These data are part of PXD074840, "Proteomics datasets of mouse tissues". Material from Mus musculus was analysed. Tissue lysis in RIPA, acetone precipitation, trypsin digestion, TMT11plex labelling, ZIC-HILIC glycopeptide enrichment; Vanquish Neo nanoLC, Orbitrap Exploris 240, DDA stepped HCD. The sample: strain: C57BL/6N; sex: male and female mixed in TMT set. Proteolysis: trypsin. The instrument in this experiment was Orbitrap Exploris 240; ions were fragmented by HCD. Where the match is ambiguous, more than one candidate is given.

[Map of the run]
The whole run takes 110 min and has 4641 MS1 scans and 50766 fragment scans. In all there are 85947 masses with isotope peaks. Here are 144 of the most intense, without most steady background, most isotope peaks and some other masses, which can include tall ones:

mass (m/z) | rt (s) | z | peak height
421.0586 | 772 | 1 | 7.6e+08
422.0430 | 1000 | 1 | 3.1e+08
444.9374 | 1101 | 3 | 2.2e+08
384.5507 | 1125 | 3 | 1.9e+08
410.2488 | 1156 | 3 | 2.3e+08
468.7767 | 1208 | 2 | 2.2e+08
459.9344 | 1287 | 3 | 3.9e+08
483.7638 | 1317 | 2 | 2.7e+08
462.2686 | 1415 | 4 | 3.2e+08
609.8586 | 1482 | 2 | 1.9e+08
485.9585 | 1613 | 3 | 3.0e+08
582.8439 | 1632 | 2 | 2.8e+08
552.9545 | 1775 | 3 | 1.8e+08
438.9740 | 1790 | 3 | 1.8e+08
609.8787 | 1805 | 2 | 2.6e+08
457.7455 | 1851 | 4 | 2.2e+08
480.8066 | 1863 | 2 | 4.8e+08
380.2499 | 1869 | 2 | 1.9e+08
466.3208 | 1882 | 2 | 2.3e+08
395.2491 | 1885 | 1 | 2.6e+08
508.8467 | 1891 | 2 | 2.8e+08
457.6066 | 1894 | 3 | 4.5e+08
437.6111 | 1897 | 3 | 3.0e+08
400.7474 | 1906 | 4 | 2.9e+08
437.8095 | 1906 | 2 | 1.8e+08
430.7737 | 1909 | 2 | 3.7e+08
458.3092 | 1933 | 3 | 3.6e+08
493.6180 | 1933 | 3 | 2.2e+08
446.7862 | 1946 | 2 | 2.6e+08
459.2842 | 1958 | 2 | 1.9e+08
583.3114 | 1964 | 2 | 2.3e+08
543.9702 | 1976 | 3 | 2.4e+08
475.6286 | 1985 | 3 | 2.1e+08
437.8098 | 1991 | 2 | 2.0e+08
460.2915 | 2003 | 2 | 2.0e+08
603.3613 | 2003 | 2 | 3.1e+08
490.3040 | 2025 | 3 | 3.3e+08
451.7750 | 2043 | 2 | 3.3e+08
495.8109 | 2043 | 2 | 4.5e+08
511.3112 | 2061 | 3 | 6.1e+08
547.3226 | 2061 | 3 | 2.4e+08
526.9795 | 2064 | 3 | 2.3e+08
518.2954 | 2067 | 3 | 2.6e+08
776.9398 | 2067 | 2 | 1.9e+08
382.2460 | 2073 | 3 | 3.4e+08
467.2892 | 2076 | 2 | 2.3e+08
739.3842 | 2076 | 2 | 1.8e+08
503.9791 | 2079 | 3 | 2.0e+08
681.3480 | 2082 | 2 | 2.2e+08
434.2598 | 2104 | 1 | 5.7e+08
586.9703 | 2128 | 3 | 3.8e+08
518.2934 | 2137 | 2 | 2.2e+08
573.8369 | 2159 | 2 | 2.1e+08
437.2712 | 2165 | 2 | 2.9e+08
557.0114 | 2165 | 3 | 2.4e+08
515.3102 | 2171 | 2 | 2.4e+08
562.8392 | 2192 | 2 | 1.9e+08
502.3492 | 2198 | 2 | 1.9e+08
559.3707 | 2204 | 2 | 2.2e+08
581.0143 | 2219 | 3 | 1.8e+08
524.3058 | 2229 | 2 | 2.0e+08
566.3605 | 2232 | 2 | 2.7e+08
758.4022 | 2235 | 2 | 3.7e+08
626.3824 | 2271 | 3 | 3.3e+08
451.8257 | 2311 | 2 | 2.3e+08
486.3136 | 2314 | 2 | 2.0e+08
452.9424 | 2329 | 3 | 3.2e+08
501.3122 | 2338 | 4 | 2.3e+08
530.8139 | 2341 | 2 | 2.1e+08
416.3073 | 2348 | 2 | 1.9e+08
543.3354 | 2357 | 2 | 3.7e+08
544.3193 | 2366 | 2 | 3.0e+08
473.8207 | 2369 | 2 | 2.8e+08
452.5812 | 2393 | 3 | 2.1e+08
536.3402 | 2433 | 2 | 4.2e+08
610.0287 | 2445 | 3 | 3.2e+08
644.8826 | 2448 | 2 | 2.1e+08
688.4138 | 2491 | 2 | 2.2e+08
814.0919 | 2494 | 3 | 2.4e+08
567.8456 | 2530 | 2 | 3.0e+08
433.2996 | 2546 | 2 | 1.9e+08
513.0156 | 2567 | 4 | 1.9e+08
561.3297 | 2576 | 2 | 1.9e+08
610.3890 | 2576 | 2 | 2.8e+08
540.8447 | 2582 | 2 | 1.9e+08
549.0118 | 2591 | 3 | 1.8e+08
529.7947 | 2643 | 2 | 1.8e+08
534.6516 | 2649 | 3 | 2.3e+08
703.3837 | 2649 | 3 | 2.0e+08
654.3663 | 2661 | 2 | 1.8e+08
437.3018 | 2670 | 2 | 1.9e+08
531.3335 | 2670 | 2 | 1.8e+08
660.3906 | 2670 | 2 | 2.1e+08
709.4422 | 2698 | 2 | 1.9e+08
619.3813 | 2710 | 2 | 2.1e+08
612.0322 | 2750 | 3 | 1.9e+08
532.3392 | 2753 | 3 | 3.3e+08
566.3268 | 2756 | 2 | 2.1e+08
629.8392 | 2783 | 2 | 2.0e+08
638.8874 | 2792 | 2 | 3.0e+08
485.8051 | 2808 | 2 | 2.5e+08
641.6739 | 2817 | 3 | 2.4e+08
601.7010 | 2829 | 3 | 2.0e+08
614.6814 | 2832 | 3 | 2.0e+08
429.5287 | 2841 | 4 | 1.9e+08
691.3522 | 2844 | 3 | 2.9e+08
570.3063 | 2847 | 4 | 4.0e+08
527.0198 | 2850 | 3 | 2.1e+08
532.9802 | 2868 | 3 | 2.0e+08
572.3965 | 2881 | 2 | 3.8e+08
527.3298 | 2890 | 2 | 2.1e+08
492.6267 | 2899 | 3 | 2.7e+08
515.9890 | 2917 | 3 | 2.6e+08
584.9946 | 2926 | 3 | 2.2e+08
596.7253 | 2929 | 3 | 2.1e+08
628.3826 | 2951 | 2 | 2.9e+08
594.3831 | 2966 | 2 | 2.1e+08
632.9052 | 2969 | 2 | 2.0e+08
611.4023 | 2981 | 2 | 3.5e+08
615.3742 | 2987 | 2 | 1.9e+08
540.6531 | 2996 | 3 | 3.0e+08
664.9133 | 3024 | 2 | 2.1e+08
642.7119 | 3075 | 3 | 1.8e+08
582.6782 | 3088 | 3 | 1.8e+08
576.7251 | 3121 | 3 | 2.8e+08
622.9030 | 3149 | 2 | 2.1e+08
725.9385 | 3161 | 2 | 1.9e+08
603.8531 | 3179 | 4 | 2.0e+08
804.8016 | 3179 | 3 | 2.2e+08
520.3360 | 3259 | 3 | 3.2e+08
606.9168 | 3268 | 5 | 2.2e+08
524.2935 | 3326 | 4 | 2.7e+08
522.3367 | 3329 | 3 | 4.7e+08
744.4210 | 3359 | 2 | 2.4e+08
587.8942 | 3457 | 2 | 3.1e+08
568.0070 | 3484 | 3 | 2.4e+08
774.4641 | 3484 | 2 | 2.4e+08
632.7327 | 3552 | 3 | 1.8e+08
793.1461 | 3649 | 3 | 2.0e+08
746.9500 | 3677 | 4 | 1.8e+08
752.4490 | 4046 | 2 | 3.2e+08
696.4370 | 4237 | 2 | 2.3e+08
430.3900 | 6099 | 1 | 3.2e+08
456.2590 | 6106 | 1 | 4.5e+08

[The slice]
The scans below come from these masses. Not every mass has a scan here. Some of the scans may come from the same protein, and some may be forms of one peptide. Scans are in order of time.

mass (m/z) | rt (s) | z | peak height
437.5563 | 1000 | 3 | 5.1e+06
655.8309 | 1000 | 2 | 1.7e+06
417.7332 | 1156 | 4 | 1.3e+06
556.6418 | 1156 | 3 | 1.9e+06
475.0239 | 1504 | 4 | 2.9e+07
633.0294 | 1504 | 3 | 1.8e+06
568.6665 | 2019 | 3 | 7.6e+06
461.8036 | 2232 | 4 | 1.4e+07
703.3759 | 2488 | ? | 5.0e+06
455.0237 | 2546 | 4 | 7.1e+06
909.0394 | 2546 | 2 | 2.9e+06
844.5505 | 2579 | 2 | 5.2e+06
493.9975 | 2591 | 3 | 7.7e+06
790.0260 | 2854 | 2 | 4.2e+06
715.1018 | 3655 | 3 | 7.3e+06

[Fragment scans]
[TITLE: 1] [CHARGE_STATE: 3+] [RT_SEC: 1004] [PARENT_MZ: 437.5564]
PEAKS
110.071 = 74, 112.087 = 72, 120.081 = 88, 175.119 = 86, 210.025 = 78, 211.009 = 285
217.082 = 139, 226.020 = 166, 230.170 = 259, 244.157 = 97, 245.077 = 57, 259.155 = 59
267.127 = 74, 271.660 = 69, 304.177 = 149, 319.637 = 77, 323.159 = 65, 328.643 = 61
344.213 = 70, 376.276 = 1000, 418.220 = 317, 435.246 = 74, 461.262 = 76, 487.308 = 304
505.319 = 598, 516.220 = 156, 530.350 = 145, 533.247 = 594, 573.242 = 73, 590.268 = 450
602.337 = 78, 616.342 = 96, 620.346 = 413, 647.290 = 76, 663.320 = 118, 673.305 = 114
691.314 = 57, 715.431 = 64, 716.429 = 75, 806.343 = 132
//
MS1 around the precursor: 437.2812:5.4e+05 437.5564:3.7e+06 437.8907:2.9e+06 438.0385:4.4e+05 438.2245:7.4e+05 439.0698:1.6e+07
Shortlist:
1) RFNDGTDEK[+229.1629] (confidence 99%)
Source protein: ATP synthase F(1) complex subunit alpha, mitochondrial (Atp5f1a, Q03265)
Fragment matches: 112.087 R-17 immonium | 120.081 F immonium | 217.082 int(TD) | 230.170 whole tag | 244.157 y2-18^2+ | 245.077 int(DE) | 267.127 b4^2+ | 304.177 b2 | 376.276 y1 | 418.220 b3 | 487.308 y2-18 | 505.319 y2 | 516.220 b4-17 | 533.247 b4 | 573.242 b5-17 | 590.268 b5 | 602.337 y3-18 | 620.346 y3 | 663.320 a6 | 673.305 b6-18 | 691.314 b6 | 806.343 b7

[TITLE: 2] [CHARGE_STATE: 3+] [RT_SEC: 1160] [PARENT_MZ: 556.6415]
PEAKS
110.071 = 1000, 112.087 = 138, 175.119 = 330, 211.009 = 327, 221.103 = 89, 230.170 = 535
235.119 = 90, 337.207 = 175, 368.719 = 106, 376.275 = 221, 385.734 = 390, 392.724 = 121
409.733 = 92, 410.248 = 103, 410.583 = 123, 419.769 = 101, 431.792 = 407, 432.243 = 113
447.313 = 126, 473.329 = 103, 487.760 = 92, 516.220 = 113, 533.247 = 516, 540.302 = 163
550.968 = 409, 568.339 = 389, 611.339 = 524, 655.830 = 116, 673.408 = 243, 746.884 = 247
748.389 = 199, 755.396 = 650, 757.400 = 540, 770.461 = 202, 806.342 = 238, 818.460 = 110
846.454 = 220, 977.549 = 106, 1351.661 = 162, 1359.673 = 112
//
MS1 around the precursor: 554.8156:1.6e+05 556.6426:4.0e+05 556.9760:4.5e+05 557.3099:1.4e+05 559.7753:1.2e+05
Relative to scan 1, this peptide measures about 357.26 Da heavier. The peaks in common include scan 1's b4, b7 and y1.
Shortlist:
1) RFNDGTDEK[+229.1629]K[+229.1629] (confidence 55%)
Source protein: ATP synthase F(1) complex subunit alpha, mitochondrial (Atp5f1a, Q03265), if the peptide is right
Fragment matches: 112.087 R-17 immonium | 230.170 whole tag | 376.275 y1 | 431.792 y3^2+ | 516.220 b4-17 | 533.247 b4 | 550.968 prec-17^3+ | 568.339 y6^2+ | 806.342 b7

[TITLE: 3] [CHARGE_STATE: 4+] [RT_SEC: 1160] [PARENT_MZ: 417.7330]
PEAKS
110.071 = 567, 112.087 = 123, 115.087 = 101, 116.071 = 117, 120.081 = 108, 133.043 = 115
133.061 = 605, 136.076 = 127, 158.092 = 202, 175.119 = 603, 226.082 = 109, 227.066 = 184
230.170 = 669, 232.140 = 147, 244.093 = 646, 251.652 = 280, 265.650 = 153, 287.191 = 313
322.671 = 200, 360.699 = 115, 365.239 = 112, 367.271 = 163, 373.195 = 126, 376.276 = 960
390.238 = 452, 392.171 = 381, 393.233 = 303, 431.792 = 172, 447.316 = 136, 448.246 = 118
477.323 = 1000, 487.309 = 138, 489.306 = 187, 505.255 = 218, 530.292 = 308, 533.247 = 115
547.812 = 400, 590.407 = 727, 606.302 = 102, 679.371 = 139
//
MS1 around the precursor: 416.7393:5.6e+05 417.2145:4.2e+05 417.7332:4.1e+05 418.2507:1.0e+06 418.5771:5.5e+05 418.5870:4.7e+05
Shortlist:
1) RFNDGTDEK[+229.1629]K[+229.1629] (confidence 90%)
Source protein: ATP synthase F(1) complex subunit alpha, mitochondrial (Atp5f1a, Q03265)
Fragment matches: 112.087 R-17 immonium | 120.081 F immonium | 230.170 whole tag | 367.271 y2^2+ | 376.276 y1 | 431.792 y3^2+ | 489.306 y4^2+ | 505.255 a4 | 533.247 b4

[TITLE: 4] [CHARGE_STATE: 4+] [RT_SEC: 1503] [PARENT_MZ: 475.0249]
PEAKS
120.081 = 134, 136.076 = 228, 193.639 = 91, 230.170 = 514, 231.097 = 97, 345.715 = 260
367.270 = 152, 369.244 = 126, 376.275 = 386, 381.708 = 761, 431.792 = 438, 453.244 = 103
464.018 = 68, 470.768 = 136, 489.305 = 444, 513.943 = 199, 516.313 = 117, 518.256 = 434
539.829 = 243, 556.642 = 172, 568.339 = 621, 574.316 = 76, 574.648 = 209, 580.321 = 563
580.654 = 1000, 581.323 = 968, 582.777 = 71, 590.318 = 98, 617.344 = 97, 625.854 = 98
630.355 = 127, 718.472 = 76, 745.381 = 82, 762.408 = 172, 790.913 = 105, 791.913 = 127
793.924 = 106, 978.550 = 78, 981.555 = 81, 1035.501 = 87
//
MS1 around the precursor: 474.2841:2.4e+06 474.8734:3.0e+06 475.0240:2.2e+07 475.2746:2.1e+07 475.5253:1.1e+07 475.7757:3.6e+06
Against scan 3, the neutral mass is about 229.17 Da heavier. Shared peaks include that scan's y1, y2^2+, y3^2+ and y4^2+. Shifted by that mass: scan 3's b4 to 762.408.
Shortlist:
1) [+229.1629]-RFNDGTDEK[+229.1629]K[+229.1629] (confidence 99%)
Source protein: ATP synthase F(1) complex subunit alpha, mitochondrial (Atp5f1a, Q03265)
Fragment matches: 120.081 F immonium | 193.639 b1^2+ | 230.170 whole tag | 367.270 y2^2+ | 376.275 y1 | 381.708 b4^2+ | 431.792 y3^2+ | 470.768 prec-17^4+ | 489.305 y4^2+ | 516.313 b2-17 | 518.256 b7^2+ | 539.829 y5^2+ | 568.339 y6^2+ | 582.777 b8^2+ | 617.344 y7-17^2+ | 625.854 y7^2+ | 630.355 b3-17 | 745.381 b4-17 | 762.408 b4 | 1035.501 b7

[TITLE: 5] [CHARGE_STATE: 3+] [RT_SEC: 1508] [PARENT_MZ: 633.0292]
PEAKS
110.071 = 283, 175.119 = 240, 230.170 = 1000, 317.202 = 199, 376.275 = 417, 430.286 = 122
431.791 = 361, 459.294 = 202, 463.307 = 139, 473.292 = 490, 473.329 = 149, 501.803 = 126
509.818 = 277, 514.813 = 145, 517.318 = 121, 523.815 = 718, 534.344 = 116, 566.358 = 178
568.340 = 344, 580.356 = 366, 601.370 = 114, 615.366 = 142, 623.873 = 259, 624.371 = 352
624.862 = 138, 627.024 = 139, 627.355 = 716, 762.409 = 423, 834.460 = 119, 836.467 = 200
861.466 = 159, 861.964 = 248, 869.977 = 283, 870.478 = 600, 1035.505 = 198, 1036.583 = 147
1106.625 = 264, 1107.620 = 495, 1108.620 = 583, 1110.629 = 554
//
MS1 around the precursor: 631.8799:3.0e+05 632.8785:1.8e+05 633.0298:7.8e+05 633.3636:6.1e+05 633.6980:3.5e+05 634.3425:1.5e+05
The same neutral mass as scan 4, at another charge and at about the same time. Shared peaks include scan 4's b4, b7, y1, y3^2+ and y6^2+.
Shortlist:
1) [+229.1629]-RFNDGTDEK[+229.1629]K[+229.1629] (confidence 90%)
Source protein: ATP synthase F(1) complex subunit alpha, mitochondrial (Atp5f1a, Q03265)
Fragment matches: 230.170 whole tag | 376.275 y1 | 431.791 y3^2+ | 568.340 y6^2+ | 627.024 prec-18^3+ | 627.355 prec-17^3+ | 762.409 b4 | 1035.505 b7

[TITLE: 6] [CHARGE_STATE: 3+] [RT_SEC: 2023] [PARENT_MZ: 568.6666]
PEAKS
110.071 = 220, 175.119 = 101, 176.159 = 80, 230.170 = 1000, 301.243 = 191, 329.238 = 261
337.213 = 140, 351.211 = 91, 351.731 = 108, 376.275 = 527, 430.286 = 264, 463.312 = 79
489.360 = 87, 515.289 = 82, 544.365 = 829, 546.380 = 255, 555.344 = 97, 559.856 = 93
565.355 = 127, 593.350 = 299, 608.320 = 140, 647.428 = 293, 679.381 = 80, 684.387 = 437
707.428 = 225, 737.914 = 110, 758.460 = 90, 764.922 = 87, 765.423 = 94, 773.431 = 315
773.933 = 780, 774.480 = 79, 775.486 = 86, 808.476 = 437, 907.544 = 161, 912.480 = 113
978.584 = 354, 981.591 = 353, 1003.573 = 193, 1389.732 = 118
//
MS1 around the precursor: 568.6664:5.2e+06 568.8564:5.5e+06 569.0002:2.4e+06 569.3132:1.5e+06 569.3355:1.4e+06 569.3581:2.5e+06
Shortlist:
1) [+229.1629]-SVREPMQTGIK[+229.1629] (confidence 95%)
Source protein: ATP synthase F(1) complex subunit alpha, mitochondrial (Atp5f1a, Q03265)
Fragment matches: 230.170 whole tag | 351.211 b4^2+ | 376.275 y1 | 489.360 y2 | 546.380 y3 | 555.344 b3-17 | 608.320 b9^2+ | 647.428 y4 | 684.387 b4-17 | 758.460 y5-17 | 775.486 y5 | 912.480 b6-17 | 1003.573 y7

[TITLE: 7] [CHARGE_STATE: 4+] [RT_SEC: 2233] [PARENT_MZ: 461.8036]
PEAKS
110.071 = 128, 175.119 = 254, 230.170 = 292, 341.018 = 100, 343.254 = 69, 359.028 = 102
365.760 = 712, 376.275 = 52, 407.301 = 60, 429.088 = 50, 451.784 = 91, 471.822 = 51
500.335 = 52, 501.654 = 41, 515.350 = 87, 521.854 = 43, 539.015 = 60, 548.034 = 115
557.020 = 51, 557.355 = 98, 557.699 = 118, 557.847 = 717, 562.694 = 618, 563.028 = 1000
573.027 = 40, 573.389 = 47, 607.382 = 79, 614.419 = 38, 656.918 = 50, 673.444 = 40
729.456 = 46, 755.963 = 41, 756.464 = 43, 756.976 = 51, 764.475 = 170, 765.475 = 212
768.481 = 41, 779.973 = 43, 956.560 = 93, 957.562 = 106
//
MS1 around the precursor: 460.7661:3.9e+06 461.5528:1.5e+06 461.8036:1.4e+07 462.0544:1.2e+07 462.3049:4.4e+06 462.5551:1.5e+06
Shortlist:
1) [+229.1629]-LIK[+229.1629]EGDVVK[+229.1629]R (confidence 99%)
Source protein: ATP synthase F(1) complex subunit alpha, mitochondrial (Atp5f1a, Q03265)
Fragment matches: 175.119 y1 | 230.170 whole tag | 343.254 b1 | 365.760 y4^2+ | 407.301 b3^2+ | 451.784 y6^2+ | 471.822 b4^2+ | 500.335 b5^2+ | 515.350 y2-17 | 557.847 b6^2+ | 607.382 b7^2+ | 614.419 y3-17 | 656.918 b8^2+

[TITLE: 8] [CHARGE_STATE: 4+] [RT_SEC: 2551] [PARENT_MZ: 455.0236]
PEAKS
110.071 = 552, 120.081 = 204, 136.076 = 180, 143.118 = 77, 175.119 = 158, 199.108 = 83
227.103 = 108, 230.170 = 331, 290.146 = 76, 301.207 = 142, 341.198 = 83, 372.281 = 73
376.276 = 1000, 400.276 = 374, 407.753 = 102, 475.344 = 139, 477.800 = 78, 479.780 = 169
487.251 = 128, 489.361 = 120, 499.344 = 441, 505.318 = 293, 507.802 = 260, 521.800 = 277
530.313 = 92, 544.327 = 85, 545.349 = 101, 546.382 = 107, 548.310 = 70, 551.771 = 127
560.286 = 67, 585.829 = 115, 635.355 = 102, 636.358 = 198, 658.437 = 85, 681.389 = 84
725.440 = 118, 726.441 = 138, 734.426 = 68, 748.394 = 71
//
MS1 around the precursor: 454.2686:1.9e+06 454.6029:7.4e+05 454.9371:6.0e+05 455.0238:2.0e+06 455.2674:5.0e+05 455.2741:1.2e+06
Against scan 6, the neutral mass is about 113.09 Da heavier. Recurring here: scan 6's y1, y2 and y3. Moved by the same mass, divided by the ion's charge: scan 6's b4^2+ to 407.753 (b5^2+ here).
Shortlist:
1) [+229.1629]-ISVREPMQTGIK[+229.1629] (confidence 99%)
Source protein: ATP synthase F(1) complex subunit alpha, mitochondrial (Atp5f1a, Q03265)
Fragment matches: 230.170 whole tag | 376.276 y1 | 407.753 b5^2+ | 489.361 y2 | 521.800 b7^2+ | 546.382 y3 | 585.829 b8^2+ | 636.358 b9^2+

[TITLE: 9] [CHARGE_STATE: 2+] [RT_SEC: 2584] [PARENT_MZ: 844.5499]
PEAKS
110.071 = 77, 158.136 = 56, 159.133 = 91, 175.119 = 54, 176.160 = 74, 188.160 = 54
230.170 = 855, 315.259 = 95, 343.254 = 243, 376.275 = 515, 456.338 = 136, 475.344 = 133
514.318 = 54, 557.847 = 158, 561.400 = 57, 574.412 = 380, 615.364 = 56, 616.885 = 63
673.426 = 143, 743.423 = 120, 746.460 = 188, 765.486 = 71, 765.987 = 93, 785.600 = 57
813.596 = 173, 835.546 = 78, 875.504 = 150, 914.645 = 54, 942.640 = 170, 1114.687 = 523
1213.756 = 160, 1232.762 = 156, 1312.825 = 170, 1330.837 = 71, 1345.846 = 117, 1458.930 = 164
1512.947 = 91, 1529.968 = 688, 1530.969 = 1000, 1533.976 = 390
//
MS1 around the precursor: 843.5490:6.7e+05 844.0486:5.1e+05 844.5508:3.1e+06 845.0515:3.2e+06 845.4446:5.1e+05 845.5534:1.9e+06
Shortlist:
1) [+229.1629]-LIK[+229.1629]EGDVVK[+229.1629] (confidence 99%)
Source protein: ATP synthase F(1) complex subunit alpha, mitochondrial (Atp5f1a, Q03265)
Fragment matches: 230.170 whole tag | 315.259 a1 | 343.254 b1 | 376.275 y1 | 456.338 b2 | 475.344 y2 | 557.847 b6^2+ | 574.412 y3 | 616.885 y7^2+ | 673.426 y8^2+ | 746.460 y5 | 785.600 a3 | 813.596 b3 | 835.546 prec-18^2+ | 875.504 y6 | 914.645 a4 | 942.640 b4 | 1114.687 b6 | 1213.756 b7 | 1232.762 y7 | 1312.825 b8 | 1345.846 y8

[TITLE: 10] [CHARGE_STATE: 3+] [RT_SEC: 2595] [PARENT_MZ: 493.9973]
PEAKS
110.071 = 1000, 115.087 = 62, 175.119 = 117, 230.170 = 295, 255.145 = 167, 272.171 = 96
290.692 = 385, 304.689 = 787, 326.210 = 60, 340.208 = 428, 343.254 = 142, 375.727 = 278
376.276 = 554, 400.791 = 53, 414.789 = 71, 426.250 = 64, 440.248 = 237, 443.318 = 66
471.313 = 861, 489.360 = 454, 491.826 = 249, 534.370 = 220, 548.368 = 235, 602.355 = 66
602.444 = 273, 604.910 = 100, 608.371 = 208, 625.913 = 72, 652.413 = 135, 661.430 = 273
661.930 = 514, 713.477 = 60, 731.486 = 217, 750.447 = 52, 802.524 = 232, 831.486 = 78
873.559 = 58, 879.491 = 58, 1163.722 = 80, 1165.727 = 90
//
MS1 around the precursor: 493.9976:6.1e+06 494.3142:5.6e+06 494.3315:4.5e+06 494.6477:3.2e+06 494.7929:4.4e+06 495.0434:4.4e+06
Shortlist:
1) [+229.1629]-GLK[+229.1629]APGIIPR (confidence 80%)
Source protein: ATP synthase F(1) complex subunit alpha, mitochondrial (Atp5f1a, Q03265), if the peptide is right
Fragment matches: 175.119 y1 | 230.170 whole tag | 255.145 y2-17 | 272.171 y2 | 414.789 b4^2+ | 491.826 b6^2+ | 548.368 b7^2+ | 604.910 b8^2+ | 652.413 y6

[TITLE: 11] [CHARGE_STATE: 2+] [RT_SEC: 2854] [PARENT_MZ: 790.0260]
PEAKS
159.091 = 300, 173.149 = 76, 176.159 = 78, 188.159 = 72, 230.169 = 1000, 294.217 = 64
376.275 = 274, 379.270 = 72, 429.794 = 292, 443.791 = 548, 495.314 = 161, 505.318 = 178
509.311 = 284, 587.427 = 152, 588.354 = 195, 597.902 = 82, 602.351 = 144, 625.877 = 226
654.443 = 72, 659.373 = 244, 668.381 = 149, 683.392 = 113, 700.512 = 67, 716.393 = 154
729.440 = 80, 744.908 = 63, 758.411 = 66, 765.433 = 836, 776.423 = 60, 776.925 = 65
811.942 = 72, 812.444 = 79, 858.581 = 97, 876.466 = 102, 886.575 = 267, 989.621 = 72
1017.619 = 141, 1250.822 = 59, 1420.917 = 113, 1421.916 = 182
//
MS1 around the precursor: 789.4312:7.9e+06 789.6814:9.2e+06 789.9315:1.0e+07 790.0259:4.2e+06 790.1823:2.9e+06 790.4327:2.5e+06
Shortlist:
1) [+229.1629]-VGLK[+229.1629]APGIIPR (confidence 80%)
2) [+229.1629]-K[+229.1629]LFAREK[+229.1629] (confidence 5%)
More than one sequence is compatible with the scan.
Source protein: ATP synthase F(1) complex subunit alpha, mitochondrial (Atp5f1a, Q03265), if the peptide is right
Fragment matches under the best match: 230.169 whole tag | 597.902 b8^2+ | 654.443 b9^2+ | 1250.822 y10
Another precursor seems to contribute: [+229.1629]-K[+229.1629]LGEMWNNTAADDK[+229.1629]QPYEK[+229.1629] [z=4] - 376.275 y1 | 505.318 y2 | 668.381 y3 | 700.512 b2 | 765.433 y4 | 886.575 b4 | 1017.619 b5

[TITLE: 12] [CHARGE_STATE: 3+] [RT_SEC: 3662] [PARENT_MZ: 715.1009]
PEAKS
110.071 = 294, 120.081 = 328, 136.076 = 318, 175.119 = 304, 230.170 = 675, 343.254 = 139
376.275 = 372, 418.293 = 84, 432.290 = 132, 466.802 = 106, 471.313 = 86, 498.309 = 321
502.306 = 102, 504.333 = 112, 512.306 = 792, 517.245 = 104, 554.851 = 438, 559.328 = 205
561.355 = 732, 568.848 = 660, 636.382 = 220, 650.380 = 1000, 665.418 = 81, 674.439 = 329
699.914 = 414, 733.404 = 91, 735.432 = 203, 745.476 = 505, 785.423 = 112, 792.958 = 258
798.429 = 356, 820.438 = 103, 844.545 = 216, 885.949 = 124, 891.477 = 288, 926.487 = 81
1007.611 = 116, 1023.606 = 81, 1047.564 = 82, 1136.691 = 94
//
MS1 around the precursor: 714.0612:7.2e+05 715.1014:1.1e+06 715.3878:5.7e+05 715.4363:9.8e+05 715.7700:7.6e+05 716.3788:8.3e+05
Shortlist:
1) [+229.1629]-K[+229.1629]LYC[+57.0215]IYVAIGQK[+229.1629] (confidence 99%)
Source protein: ATP synthase F(1) complex subunit alpha, mitochondrial (Atp5f1a, Q03265)
Fragment matches: 136.076 Y immonium | 230.170 whole tag | 376.275 y1 | 432.290 b3^2+ | 504.333 y2 | 512.306 b4^2+ | 561.355 y3 | 568.848 b5^2+ | 650.380 b6^2+ | 674.439 y4 | 699.914 b7^2+ | 735.432 b8^2+ | 745.476 y5 | 844.545 y6 | 1007.611 y7 | 1023.606 b4 | 1136.691 b5

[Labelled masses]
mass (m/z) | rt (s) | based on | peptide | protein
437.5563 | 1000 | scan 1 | RFNDGTDEK[+229.1629] | Atp5f1a
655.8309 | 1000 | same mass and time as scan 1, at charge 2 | RFNDGTDEK[+229.1629] | Atp5f1a
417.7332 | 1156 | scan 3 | RFNDGTDEK[+229.1629]K[+229.1629] | Atp5f1a
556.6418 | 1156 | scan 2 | RFNDGTDEK[+229.1629]K[+229.1629] (uncertain) | Atp5f1a, if the peptide is right
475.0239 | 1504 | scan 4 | [+229.1629]-RFNDGTDEK[+229.1629]K[+229.1629] | Atp5f1a
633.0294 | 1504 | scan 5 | [+229.1629]-RFNDGTDEK[+229.1629]K[+229.1629] | Atp5f1a
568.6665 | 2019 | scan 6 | [+229.1629]-SVREPMQTGIK[+229.1629] | Atp5f1a
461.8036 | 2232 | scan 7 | [+229.1629]-LIK[+229.1629]EGDVVK[+229.1629]R | Atp5f1a
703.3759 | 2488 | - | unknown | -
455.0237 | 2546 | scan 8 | [+229.1629]-ISVREPMQTGIK[+229.1629] | Atp5f1a
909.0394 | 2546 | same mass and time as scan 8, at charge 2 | [+229.1629]-ISVREPMQTGIK[+229.1629] | Atp5f1a
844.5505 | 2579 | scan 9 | [+229.1629]-LIK[+229.1629]EGDVVK[+229.1629] | Atp5f1a
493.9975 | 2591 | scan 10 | [+229.1629]-GLK[+229.1629]APGIIPR (uncertain) | Atp5f1a, if the peptide is right
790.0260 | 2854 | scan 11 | [+229.1629]-VGLK[+229.1629]APGIIPR (uncertain) | Atp5f1a, if the peptide is right
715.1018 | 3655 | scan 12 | [+229.1629]-K[+229.1629]LYC[+57.0215]IYVAIGQK[+229.1629] | Atp5f1a

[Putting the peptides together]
- Scans 1, 3, 4, 5, 6, 7, 8, 9 and 12: 7 peptides of ATP synthase F(1) complex subunit alpha, mitochondrial (Atp5f1a, Q03265). These scans cover residues 124-133, 183-194 and 231-252 of its 553 residues. Scans 2, 10 and 11 may belong here too.